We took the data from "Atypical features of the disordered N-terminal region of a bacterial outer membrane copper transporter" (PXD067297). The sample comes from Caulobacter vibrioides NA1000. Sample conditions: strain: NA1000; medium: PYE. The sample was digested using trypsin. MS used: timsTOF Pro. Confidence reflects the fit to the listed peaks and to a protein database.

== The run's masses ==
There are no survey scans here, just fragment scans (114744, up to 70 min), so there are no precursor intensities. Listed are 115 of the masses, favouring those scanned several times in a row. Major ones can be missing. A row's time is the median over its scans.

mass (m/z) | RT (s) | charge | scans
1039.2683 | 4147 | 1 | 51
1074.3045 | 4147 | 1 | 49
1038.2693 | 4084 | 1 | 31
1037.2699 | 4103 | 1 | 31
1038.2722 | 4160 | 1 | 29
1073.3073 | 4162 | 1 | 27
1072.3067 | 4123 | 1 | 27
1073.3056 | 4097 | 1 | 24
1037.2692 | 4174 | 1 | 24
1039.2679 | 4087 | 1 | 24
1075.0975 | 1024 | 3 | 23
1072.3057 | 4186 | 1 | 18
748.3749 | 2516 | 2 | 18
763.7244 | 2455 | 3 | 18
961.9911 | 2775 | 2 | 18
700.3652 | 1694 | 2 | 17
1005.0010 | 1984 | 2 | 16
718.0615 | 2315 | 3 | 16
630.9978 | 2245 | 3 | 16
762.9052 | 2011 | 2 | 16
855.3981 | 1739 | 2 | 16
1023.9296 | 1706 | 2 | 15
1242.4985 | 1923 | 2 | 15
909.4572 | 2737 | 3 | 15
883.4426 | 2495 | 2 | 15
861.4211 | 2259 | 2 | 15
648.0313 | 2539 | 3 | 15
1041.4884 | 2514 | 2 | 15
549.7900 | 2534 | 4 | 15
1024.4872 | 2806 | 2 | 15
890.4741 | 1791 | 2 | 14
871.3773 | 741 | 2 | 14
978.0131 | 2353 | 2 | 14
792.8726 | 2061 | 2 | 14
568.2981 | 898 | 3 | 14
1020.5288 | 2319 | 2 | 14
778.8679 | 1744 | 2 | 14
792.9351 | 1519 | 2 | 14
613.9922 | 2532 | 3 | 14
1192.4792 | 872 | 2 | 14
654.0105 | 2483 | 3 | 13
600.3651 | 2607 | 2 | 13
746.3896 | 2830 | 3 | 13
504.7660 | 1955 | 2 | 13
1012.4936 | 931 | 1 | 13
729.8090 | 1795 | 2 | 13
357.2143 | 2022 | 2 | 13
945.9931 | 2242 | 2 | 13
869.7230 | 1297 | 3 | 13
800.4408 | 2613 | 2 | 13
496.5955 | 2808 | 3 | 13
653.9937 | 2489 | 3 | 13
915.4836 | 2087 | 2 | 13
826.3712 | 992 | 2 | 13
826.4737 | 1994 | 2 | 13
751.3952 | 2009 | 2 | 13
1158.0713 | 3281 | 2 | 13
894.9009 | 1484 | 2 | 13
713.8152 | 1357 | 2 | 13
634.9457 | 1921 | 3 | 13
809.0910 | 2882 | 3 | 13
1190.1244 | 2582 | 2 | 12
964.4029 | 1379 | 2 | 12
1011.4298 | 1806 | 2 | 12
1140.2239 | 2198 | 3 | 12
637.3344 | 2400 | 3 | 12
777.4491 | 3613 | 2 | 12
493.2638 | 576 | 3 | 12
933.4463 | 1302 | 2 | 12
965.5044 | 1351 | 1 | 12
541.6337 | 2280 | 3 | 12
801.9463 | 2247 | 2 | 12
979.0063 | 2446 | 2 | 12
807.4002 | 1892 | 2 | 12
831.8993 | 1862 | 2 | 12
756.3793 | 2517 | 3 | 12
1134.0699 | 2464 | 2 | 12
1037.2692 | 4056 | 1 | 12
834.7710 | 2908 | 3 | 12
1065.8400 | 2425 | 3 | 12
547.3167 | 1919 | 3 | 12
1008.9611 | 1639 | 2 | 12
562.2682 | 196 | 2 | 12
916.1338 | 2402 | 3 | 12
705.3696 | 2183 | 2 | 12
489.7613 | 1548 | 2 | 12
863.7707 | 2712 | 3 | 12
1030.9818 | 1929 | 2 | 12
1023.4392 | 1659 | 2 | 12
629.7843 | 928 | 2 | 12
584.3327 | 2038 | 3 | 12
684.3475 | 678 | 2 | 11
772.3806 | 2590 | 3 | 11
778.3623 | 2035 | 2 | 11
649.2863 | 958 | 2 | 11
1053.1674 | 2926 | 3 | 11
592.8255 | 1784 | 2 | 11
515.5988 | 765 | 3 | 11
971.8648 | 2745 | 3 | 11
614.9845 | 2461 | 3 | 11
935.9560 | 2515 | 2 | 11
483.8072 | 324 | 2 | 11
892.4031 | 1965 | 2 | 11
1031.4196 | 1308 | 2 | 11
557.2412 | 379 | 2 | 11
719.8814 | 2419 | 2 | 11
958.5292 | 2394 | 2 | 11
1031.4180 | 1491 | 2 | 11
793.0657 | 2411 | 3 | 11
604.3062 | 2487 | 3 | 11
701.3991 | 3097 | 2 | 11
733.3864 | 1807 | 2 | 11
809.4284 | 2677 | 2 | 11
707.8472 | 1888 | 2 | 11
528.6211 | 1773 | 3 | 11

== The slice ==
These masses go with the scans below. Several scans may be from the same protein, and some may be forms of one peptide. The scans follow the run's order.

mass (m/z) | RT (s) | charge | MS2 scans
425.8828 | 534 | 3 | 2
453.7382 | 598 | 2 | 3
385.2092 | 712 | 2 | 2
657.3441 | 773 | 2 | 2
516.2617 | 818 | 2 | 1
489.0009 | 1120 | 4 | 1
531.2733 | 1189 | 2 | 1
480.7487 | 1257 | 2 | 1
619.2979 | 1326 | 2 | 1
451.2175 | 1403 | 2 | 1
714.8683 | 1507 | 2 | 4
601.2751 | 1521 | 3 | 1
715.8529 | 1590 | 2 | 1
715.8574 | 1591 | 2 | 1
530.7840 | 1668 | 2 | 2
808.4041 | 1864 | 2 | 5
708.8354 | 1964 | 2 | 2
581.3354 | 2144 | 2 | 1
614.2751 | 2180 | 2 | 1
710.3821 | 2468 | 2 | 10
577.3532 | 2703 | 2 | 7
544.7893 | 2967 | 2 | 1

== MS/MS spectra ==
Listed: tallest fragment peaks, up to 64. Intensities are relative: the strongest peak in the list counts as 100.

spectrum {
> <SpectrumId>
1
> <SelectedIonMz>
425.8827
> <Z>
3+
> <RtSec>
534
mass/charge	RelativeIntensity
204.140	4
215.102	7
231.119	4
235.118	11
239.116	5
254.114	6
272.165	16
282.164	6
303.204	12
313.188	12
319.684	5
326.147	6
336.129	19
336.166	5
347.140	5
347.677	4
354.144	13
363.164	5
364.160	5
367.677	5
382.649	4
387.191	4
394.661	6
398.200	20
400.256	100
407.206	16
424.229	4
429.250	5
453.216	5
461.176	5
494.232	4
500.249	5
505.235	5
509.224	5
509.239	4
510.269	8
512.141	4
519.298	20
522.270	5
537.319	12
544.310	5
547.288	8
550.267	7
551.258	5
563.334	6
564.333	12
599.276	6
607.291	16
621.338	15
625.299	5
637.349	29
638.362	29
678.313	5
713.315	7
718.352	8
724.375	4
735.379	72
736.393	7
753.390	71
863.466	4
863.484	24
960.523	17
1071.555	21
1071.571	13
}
Suggested sequence: GEEPKGDYKPR
Probability correct: 98%
Other possibilities: none
Ion assignments:
y4++: 282.164
b9-NH3++: 494.232
b10++: 551.258
y4+: 563.334
b7+: 713.315
y6-NH3+: 718.352
y6+: 735.379
y7+: 863.466
y8+: 960.523
y9-H2O+: 1071.555

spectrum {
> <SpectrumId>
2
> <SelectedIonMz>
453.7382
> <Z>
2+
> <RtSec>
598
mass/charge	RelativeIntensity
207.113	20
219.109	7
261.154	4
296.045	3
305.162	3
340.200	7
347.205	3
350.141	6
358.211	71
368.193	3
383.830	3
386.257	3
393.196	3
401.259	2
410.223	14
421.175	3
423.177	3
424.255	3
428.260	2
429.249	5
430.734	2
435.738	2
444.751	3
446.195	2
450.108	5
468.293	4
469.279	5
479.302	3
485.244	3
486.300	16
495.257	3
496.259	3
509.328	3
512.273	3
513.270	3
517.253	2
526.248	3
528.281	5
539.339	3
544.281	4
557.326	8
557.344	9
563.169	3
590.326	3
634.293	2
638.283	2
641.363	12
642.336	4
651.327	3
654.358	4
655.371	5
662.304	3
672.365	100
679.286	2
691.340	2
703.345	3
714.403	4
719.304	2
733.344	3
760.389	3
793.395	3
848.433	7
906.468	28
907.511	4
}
Suggested sequence: SFDAKPGGK
Probability correct: 99%
Other possibilities: none
Ion assignments:
a2+: 207.113
y3+: 261.154
y4-H2O+: 340.200
b3+: 350.141
y4+: 358.211
y8++: 410.223
b4+: 421.175
y5-NH3+: 469.279
y5+: 486.300
y6+: 557.344
y7-H2O+: 654.358
y7+: 672.365
b7+: 703.345
p+: 906.468

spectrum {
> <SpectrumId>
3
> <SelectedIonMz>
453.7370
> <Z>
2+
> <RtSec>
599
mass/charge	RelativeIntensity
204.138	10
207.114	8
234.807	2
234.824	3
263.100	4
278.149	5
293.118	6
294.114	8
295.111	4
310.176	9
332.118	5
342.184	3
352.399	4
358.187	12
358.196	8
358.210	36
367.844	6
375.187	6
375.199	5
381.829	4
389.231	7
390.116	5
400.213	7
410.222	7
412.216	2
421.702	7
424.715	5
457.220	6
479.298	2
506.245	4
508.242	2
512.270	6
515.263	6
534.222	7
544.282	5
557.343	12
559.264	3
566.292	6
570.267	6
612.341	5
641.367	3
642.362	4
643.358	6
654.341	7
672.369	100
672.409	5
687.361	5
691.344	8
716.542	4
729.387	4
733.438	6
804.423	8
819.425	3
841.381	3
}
Same precursor as scan 2 and at about the same time. The peaks in common include scan 2's y4+, y6+, y7+ and y8++.
Suggested sequence: SFDAKPGGK
Probability correct: 99%
Other possibilities: none
Ion assignments:
y2+: 204.138
a2+: 207.114
y4+: 358.210
y8++: 410.222
y6+: 557.343
y7+: 672.369

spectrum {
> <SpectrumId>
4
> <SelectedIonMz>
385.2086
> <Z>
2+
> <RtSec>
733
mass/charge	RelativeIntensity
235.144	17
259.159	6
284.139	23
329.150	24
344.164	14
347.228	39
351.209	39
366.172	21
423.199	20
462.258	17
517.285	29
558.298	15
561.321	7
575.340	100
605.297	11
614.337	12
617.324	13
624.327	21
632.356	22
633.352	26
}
Suggested sequence: GHLDLSK
Probability correct: 35%
Other possibilities: anything else (confidence 65%)
Ion assignments:
y3+: 347.228
b4+: 423.199
y4+: 462.258
y5+: 575.340
b6-H2O+: 605.297

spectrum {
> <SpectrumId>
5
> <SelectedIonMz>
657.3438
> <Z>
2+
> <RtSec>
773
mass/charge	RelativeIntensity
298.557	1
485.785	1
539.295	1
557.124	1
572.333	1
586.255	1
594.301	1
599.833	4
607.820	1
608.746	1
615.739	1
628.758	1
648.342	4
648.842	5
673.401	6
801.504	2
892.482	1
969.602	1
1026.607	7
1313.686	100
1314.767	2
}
Suggested sequence: DGDGPAKPFKGPK
Probability correct: 90%
Other possibilities: none
Ion assignments:
y12++: 599.833
p-H2O++: 648.342
p-NH3++: 648.842
y6+: 673.401
y7+: 801.504
y9+: 969.602
y10+: 1026.607
p+: 1313.686

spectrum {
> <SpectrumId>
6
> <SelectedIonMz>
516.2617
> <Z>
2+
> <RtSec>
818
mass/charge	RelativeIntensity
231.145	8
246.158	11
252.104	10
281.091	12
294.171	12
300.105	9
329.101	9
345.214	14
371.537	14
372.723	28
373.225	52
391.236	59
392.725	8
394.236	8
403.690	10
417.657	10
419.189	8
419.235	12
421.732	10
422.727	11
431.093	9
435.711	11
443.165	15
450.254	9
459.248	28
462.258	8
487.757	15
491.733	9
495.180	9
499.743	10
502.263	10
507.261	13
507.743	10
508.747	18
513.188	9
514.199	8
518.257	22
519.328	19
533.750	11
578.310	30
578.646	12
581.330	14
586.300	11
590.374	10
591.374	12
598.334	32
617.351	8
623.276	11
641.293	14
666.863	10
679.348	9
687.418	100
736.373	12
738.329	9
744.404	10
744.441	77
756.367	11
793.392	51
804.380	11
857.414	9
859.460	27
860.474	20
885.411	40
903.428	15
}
Relative to scan 5, this peptide measures about 282.16 Da lighter. Shifted by that mass: scan 5's y6+ to 391.236 (y3+ here), y7+ to 519.328 (y4+ here), y10+ to 744.441 (y7+ here).
Suggested sequence: DGDGPAKPFK
Probability correct: 99%
Other possibilities: none
Ion assignments:
y7++: 372.723
y3-H2O+: 373.225
y3+: 391.236
y8-NH3++: 421.732
b6-H2O+: 495.180
p-H2O++: 507.261
p-NH3++: 507.743
b6+: 513.188
y4+: 519.328
y5+: 590.374
b7-H2O+: 623.276
b7+: 641.293
y6+: 687.418
b8+: 738.329
y7+: 744.441
a9+: 857.414
y8+: 859.460
b9+: 885.411

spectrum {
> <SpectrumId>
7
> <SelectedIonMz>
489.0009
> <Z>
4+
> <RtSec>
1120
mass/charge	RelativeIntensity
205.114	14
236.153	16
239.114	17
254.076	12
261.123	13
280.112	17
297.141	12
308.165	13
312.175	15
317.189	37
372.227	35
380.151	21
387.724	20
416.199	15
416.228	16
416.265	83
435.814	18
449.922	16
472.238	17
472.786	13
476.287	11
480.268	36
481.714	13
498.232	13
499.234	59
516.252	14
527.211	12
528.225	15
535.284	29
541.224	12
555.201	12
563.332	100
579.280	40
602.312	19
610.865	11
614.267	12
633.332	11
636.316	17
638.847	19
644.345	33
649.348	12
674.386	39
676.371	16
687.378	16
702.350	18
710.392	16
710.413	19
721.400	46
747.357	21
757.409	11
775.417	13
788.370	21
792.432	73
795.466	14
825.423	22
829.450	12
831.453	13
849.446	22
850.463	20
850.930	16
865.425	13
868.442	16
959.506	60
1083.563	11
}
Suggested sequence: AFSDNAAGPKPYAKPYAGK
Probability correct: 60%
Other possibilities: anything else (confidence 40%)
Ion assignments:
y13+++: 449.922
y5+: 535.284
y12++: 638.847
y13++: 674.386
Probably mixed in: QGAGTFVAAR, 2+, precursor 489.26. Ions: y4+ 416.265, y5+ 563.332, y7+ 721.400, y8+ 792.432

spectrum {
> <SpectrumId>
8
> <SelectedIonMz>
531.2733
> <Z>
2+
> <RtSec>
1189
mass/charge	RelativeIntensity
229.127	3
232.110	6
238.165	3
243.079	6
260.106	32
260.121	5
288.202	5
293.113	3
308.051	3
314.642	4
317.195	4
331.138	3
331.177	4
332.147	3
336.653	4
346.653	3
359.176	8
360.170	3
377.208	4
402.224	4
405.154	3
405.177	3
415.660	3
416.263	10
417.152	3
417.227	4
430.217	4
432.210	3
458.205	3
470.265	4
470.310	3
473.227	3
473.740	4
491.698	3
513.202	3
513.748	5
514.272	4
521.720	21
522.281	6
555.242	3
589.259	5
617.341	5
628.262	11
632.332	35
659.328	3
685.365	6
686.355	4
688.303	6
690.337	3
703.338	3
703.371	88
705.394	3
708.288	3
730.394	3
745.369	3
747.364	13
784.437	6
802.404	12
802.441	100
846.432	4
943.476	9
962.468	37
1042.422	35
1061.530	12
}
Suggested sequence: VC[Carbamidomethyl]VATDVAAR
Probability correct: 99%
Other possibilities: none
Ion assignments:
y2-NH3+: 229.127
a2+: 232.110
b2+: 260.106
y3+: 317.195
a3+: 331.177
b3+: 359.176
y4+: 416.263
b4+: 430.217
y9-NH3++: 473.227
y6+: 632.332
y7-H2O+: 685.365
y7-NH3+: 686.355
y7+: 703.371
b7+: 745.369
y8-H2O+: 784.437
y8+: 802.441
y9+: 962.468

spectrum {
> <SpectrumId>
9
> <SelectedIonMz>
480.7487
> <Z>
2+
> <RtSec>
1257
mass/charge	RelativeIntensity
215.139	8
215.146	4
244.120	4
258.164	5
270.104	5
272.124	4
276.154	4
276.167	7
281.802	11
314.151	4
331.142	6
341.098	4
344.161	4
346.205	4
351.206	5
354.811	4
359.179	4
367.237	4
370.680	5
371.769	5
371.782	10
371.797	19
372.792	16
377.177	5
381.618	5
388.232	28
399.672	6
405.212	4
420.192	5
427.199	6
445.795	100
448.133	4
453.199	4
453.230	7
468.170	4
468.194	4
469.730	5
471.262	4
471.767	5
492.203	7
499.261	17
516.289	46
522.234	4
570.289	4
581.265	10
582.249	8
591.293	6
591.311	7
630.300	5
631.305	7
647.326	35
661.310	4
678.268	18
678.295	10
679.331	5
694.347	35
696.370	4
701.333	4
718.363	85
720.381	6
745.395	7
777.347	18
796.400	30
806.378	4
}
Suggested sequence: ELAMQVNR
Probability correct: 98%
Other possibilities: none
Ion assignments:
a2+: 215.139
int AMQ: 331.142
y3+: 388.232
b4-H2O+: 427.199
y4-NH3+: 499.261
y4+: 516.289
y5-NH3+: 630.300
y5+: 647.326
y6-NH3+: 701.333
y6+: 718.363

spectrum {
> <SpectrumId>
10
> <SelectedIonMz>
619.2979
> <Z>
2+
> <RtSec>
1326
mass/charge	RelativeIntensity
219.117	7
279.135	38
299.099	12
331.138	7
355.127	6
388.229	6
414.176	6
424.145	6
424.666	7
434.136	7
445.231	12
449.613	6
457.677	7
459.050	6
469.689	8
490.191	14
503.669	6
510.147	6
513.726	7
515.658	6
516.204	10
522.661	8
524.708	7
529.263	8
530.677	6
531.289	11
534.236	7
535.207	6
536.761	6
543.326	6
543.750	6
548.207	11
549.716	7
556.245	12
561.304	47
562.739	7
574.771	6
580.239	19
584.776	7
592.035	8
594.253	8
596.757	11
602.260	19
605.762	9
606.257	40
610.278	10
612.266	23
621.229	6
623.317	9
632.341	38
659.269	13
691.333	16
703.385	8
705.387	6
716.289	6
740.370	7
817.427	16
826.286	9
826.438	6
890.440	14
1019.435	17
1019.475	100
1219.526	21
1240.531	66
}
Suggested sequence: AFSDNAAGPKPY
Probability correct: 99%
Other possibilities: none
Ion assignments:
y2+: 279.135
b5+: 535.207
y5+: 561.304
y11-H2O++: 574.771
b6+: 606.257
y6+: 632.341
b7-H2O+: 659.269
y7+: 703.385
b8-H2O+: 716.289
y8+: 817.427
y10+: 1019.475

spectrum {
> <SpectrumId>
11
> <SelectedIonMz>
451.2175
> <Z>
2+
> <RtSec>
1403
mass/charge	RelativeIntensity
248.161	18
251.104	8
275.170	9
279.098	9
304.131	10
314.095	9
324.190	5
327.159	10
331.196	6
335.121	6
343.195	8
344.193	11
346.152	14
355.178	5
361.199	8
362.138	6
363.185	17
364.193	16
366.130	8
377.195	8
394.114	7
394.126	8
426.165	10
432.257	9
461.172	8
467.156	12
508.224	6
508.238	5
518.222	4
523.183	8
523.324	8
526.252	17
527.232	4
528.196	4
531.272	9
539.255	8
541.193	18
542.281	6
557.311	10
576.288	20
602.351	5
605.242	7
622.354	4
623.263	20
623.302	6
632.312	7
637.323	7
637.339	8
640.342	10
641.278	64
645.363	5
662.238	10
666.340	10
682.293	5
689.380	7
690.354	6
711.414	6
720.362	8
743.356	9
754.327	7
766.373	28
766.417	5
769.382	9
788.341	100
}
Suggested sequence: IFDYDTK
Probability correct: 99%
Other possibilities: none
Ion assignments:
y2+: 248.161
y3+: 363.185
int DYD: 394.126
int FDY: 426.165
y4-H2O+: 508.238
y4+: 526.252
b4+: 539.255
int FDYD: 541.193
y5-H2O+: 623.263
y5+: 641.278
y6+: 788.341

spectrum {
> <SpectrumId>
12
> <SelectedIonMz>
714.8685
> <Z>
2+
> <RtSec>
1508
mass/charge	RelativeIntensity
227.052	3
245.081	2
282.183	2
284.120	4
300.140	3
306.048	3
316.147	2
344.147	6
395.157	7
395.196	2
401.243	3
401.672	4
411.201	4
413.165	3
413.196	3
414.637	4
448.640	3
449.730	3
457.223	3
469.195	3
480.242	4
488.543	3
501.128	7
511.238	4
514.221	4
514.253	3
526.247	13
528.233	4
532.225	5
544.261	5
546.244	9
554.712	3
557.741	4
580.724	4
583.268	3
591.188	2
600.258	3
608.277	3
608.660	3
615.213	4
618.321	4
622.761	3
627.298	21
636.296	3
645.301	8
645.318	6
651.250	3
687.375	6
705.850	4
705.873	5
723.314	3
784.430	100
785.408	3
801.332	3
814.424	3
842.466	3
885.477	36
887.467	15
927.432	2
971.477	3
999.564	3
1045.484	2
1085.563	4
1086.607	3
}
Suggested sequence: EDVSITPTTAPAAR
Probability correct: 90%
Other possibilities: none
Ion assignments:
b2+: 245.081
a3+: 316.147
b3+: 344.147
b4-H2O+: 413.165
b5-H2O+: 526.247
b5+: 544.261
b6-H2O+: 627.298
b6+: 645.301
y7+: 687.375
p-H2O++: 705.873
y8+: 784.430
y9+: 885.477

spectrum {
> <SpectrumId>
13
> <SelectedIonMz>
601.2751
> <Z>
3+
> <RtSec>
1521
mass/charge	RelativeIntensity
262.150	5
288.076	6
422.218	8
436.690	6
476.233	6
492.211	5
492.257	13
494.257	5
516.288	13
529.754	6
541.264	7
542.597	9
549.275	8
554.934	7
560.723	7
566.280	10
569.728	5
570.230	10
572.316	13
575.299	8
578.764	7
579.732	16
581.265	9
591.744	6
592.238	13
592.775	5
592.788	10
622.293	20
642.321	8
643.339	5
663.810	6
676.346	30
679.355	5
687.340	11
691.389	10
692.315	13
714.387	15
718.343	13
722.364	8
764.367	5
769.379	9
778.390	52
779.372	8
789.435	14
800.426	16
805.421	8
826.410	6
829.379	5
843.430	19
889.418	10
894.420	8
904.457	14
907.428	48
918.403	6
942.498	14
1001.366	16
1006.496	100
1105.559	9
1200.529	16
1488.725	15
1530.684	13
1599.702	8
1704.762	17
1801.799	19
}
Suggested sequence: PSSFGDDGFSNAKPYGR
Probability correct: 90%
Other possibilities: none
Ion assignments:
y4+: 492.257
y12++: 663.810
y6+: 691.389
y13++: 692.315
y7+: 805.421
y14+: 1530.684
y15-H2O+: 1599.702
y16+: 1704.762

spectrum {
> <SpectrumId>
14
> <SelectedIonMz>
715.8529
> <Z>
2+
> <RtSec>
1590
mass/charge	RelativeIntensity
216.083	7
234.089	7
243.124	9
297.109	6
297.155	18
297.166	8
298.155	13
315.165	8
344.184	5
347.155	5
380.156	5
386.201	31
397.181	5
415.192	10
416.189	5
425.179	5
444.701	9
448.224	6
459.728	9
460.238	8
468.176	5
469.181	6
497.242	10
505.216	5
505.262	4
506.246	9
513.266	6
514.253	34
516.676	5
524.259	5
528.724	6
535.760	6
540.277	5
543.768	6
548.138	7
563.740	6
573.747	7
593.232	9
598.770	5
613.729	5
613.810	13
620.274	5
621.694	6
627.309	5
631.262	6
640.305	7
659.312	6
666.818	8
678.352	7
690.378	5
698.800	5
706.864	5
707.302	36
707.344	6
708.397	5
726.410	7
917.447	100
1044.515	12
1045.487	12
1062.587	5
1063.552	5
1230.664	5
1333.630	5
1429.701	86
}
Suggested sequence: VSQAQPLSDGSWR
Probability correct: 99%
Other possibilities: none
Ion assignments:
b3-H2O+: 297.155
b3+: 315.165
b4+: 386.201
int SQAQ: 415.192
y3+: 448.224
b5-NH3+: 497.242
b5+: 514.253
y11-H2O++: 613.810
y5+: 620.274
y6+: 707.302
p-NH3++: 707.344
y8+: 917.447
y9+: 1045.487

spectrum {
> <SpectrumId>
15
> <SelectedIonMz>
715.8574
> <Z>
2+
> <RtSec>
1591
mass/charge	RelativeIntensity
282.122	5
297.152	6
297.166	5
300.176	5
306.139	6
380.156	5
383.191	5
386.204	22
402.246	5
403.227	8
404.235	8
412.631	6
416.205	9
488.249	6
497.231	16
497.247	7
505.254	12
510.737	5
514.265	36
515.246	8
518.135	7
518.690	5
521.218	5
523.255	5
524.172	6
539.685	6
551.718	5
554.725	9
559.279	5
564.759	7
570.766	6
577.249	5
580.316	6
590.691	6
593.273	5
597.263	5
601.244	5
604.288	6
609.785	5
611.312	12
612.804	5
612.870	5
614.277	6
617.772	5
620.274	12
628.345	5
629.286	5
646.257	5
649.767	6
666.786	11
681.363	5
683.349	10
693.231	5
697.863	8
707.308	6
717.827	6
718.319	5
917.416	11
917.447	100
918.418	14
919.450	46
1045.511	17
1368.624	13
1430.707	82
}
The same precursor as scan 14 and at about the same time. Shared peaks include that scan's b4+, b5+, y5+, y6+ and y8+.
Suggested sequence: VSQAQPLSDGSWR
Probability correct: 99%
Other possibilities: none
Ion assignments:
b3-H2O+: 297.152
b4+: 386.204
b5-NH3+: 497.231
y4+: 505.254
b5+: 514.265
y9++: 523.255
b6+: 611.312
y5+: 620.274
y6+: 707.308
y8+: 917.447
y9+: 1045.511
p+: 1430.707

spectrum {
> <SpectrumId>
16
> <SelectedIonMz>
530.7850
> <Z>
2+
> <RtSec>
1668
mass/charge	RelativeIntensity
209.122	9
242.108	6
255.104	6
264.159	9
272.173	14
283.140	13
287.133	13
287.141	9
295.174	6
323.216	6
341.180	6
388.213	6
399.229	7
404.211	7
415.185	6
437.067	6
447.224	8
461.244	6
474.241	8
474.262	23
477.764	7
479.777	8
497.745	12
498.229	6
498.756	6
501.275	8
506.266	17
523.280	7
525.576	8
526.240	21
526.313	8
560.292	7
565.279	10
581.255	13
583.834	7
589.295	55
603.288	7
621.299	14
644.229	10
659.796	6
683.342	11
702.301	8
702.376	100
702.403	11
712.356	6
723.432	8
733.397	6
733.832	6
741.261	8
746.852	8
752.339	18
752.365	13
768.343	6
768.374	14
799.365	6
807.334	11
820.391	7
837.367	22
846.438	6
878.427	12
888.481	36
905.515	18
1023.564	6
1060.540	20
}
Suggested sequence: ATSVLDVAER
Probability correct: 90%
Other possibilities: none
Ion assignments:
y2-NH3+: 287.133
b4-H2O+: 341.180
int DVAE: 415.185
y4+: 474.262
y5+: 589.295
y6+: 702.376
y8+: 888.481

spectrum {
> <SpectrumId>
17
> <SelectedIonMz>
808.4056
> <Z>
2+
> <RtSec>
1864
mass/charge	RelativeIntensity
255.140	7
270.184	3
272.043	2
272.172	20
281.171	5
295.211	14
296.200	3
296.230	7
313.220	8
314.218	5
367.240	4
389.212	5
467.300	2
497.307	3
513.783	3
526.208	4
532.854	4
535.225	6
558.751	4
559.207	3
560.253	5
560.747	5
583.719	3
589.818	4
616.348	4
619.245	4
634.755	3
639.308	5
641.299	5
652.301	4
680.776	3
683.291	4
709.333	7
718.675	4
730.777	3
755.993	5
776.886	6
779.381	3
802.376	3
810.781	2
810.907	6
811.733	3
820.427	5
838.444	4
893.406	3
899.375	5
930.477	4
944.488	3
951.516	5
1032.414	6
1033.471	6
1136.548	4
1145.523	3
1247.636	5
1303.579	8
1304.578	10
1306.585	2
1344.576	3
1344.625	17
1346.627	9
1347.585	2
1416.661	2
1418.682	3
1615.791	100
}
Suggested sequence: AKLPSPEDIYDDPR
Probability correct: 99%
Other possibilities: none
Ion assignments:
y2+: 272.172
b3-H2O+: 295.211
b3-NH3+: 296.200
b3+: 313.220
b5+: 497.307
y9++: 560.253
y11++: 652.301
b8-H2O+: 820.427
b8+: 838.444
y7+: 893.406
b9+: 951.516
y11+: 1303.579
y11+ 13C: 1304.578
b12+: 1344.625
y12+: 1416.661
p+: 1615.791

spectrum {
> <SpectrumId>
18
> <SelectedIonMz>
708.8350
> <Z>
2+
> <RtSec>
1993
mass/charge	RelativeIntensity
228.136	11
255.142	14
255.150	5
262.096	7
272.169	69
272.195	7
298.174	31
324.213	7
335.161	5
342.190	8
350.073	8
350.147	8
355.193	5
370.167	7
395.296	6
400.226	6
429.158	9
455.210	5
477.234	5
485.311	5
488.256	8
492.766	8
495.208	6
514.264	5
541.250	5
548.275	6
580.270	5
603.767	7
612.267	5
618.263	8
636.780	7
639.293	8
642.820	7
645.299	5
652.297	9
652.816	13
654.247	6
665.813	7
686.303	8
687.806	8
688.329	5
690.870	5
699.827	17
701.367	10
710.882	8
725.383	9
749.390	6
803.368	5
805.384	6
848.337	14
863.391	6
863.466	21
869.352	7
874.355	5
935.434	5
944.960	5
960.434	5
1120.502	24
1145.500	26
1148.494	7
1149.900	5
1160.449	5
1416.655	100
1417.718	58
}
Against scan 17, this peptide measures about 199.14 Da lighter. Shared peaks include that scan's y2+ and y11++. Shifted by that mass: that scan's b5+ to 298.174 (b3+ here), b8+ to 639.293 (b6+ here), b12+ to 1145.500 (b10+ here).
Suggested sequence: LPSPEDIYDDPR
Probability correct: 90%
Other possibilities: none
Ion assignments:
y2-NH3+: 255.142
y2+: 272.169
b3+: 298.174
y3-NH3+: 370.167
int SPED: 429.158
int PEDI: 455.210
y10++: 603.767
b6+: 639.293
y11++: 652.297
p-H2O++: 699.827
b10+: 1145.500
p+: 1416.655

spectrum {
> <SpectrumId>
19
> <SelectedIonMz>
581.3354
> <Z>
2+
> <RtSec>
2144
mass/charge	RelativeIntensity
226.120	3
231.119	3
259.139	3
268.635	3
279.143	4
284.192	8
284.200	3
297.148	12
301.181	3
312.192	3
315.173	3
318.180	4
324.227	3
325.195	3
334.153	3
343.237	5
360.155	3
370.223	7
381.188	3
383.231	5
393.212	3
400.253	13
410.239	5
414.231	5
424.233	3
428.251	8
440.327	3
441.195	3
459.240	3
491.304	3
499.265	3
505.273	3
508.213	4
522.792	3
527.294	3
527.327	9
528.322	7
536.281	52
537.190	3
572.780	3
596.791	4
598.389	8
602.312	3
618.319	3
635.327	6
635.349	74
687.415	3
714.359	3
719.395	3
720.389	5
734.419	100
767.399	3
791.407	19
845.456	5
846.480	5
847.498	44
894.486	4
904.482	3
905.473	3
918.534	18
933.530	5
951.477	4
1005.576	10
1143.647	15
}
Suggested sequence: GVSALVVPYTR
Probability correct: 99%
Other possibilities: none
Ion assignments:
b3-H2O+: 226.120
y2-NH3+: 259.139
y5++: 318.180
a5+: 400.253
b5-H2O+: 410.239
b5+: 428.251
b6+: 527.327
y4+: 536.281
y5-NH3+: 618.319
y5+: 635.349
y6+: 734.419
y7+: 847.498
y8+: 918.534
y9+: 1005.576

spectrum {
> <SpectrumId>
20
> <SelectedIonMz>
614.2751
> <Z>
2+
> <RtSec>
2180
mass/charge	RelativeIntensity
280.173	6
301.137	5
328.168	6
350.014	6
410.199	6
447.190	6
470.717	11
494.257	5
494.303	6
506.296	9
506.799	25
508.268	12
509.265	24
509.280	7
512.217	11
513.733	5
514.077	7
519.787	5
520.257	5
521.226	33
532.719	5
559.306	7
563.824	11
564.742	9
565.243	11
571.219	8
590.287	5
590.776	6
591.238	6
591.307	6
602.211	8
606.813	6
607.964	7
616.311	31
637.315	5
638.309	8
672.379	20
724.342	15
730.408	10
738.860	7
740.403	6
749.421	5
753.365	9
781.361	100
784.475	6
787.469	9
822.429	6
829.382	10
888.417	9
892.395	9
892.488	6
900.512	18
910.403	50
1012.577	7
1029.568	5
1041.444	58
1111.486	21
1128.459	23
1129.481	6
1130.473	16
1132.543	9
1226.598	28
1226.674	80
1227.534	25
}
Suggested sequence: VSMEGSEWFR
Probability correct: 99%
Other possibilities: none
Ion assignments:
b4+: 447.190
y3+: 508.268
y8-H2O++: 512.217
y8++: 521.226
y9++: 564.742
y9++ 13C: 565.243
b6+: 591.238
y5+: 724.342
y6+: 781.361
y7-H2O+: 892.395
y7+: 910.403
y8+: 1041.444

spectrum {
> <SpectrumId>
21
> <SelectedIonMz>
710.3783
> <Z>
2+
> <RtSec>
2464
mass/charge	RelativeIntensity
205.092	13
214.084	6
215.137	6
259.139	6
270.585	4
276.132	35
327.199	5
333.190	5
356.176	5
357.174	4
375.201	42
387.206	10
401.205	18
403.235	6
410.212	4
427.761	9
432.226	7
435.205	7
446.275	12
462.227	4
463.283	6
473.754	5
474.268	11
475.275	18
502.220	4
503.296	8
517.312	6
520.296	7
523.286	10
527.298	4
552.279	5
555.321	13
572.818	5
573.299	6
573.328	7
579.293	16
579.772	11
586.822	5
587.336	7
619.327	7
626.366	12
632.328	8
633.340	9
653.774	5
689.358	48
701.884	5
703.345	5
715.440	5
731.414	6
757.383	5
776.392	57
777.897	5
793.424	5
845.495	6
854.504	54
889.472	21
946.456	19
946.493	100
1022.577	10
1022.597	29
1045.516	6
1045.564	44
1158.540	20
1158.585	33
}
Suggested sequence: GFAVVGLSGELSQR
Probability correct: 99%
Other possibilities: none
Ion assignments:
b3+: 276.132
b4+: 375.201
a5+: 446.275
y9++: 473.754
b5+: 474.268
y4+: 503.296
y10++: 523.286
y11++: 572.818
b7-H2O+: 626.366
y5+: 632.328
y6+: 689.358
b8+: 731.414
y7+: 776.392
y8+: 889.472
y9+: 946.493
y10+: 1045.564

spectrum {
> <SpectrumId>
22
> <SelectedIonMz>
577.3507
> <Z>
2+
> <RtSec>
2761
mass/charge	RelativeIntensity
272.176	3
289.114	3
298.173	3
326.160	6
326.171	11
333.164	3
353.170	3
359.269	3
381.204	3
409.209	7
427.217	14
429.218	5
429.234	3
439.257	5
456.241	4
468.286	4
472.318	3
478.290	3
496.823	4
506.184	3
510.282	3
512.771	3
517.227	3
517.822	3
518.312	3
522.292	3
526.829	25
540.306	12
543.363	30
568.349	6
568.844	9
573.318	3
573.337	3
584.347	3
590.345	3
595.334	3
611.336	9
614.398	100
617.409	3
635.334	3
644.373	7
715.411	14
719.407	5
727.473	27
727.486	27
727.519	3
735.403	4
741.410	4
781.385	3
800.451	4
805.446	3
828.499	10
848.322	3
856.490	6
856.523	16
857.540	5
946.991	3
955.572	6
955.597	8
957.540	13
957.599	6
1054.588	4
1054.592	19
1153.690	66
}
Suggested sequence: TPVEIAAALIR
Probability correct: 99%
Other possibilities: none
Ion assignments:
b3+: 298.173
int PVE: 326.171
b4-H2O+: 409.209
b4+: 427.217
int PVEI: 439.257
y4+: 472.318
y10-H2O++: 517.822
y10-NH3++: 518.312
b5-H2O+: 522.292
y10++: 526.829
b5+: 540.306
y5+: 543.363
p-H2O++: 568.349
p-NH3++: 568.844
b6+: 611.336
y6+: 614.398
y7+: 727.486
b8-H2O+: 735.403
y8+: 856.523
y9+: 955.597
p+: 1153.690

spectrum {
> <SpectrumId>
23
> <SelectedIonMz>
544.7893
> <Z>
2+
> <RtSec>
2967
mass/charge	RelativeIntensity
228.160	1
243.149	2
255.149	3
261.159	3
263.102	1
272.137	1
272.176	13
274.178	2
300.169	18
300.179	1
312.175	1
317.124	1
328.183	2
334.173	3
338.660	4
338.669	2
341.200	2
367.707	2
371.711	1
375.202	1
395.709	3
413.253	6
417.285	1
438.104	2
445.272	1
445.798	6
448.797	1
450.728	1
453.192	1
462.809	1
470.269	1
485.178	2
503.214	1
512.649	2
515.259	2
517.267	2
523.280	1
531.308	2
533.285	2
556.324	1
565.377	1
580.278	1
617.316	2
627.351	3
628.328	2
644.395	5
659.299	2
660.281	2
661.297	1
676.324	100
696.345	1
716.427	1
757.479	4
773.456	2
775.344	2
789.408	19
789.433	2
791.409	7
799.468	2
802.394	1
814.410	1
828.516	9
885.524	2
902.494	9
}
Suggested sequence: WLIPMIC[Carbamidomethyl]R
Probability correct: 90%
Other possibilities: none
Ion assignments:
a2+: 272.176
b2+: 300.169
y5++: 338.669
b3+: 413.253
y5-NH3+: 659.299
y5+: 676.324
y6+: 789.408
y7+: 902.494

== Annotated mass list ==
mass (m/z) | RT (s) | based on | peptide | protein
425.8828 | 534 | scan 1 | GEEPKGDYKPR | DEAD-box RNA helicase-like protein (A0A0H3C896)
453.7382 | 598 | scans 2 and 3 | SFDAKPGGK | DEAD-box RNA helicase-like protein (A0A0H3C896)
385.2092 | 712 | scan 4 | GHLDLSK (only a guess) | DEAD-box RNA helicase-like protein (A0A0H3C896), if the peptide is right
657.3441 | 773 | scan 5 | DGDGPAKPFKGPK | DEAD-box RNA helicase-like protein (A0A0H3C896)
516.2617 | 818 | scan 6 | DGDGPAKPFK | DEAD-box RNA helicase-like protein (A0A0H3C896)
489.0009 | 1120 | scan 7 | AFSDNAAGPKPYAKPYAGK (uncertain) | DEAD-box RNA helicase-like protein (A0A0H3C896), if the peptide is right
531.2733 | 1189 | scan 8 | VC[Carbamidomethyl]VATDVAAR | DEAD-box RNA helicase-like protein (A0A0H3C896)
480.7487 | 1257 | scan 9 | ELAMQVNR | DEAD-box RNA helicase-like protein (A0A0H3C896)
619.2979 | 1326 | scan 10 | AFSDNAAGPKPY | DEAD-box RNA helicase-like protein (A0A0H3C896)
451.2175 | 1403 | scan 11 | IFDYDTK | DEAD-box RNA helicase-like protein (A0A0H3C896)
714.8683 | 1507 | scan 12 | EDVSITPTTAPAAR | DEAD-box RNA helicase-like protein (A0A0H3C896)
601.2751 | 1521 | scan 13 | PSSFGDDGFSNAKPYGR | DEAD-box RNA helicase-like protein (A0A0H3C896)
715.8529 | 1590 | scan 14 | VSQAQPLSDGSWR | Two-component response regulator (A0A0H3C5L0)
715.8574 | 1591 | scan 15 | VSQAQPLSDGSWR | Two-component response regulator (A0A0H3C5L0)
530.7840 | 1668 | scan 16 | ATSVLDVAER | Two-component response regulator (A0A0H3C5L0)
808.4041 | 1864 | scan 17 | AKLPSPEDIYDDPR | DEAD-box RNA helicase-like protein (A0A0H3C896)
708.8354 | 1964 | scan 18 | LPSPEDIYDDPR | DEAD-box RNA helicase-like protein (A0A0H3C896)
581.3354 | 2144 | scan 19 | GVSALVVPYTR | DEAD-box RNA helicase-like protein (A0A0H3C896)
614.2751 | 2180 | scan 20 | VSMEGSEWFR | DEAD-box RNA helicase-like protein (A0A0H3C896)
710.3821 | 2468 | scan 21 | GFAVVGLSGELSQR | DEAD-box RNA helicase-like protein (A0A0H3C896)
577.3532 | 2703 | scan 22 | TPVEIAAALIR | DEAD-box RNA helicase-like protein (A0A0H3C896)
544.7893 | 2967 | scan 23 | WLIPMIC[Carbamidomethyl]R | DEAD-box RNA helicase-like protein (A0A0H3C896)

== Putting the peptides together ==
- Scans 1, 2, 3, 5, 6, 8, 9, 10, 11, 12, 13, 17, 18, 19, 20, 21, 22 and 23: 17 peptides of DEAD-box RNA helicase-like protein (CCNA_01546, A0A0H3C896). These scans cover residues 84-91, 267-280, 296-305, 341-351, 411-421, 425-438, 466-475, 488-495, 509-515, 536-549, 601-628, 686-697, 706-718 and 724-732 of its 741 residues. Scans 4 and 7 may belong here too.
- Scans 14, 15 and 16: 2 peptides of Two-component response regulator (CCNA_00297, A0A0H3C5L0). These scans cover residues 158-167 and 235-247 of its 285 residues.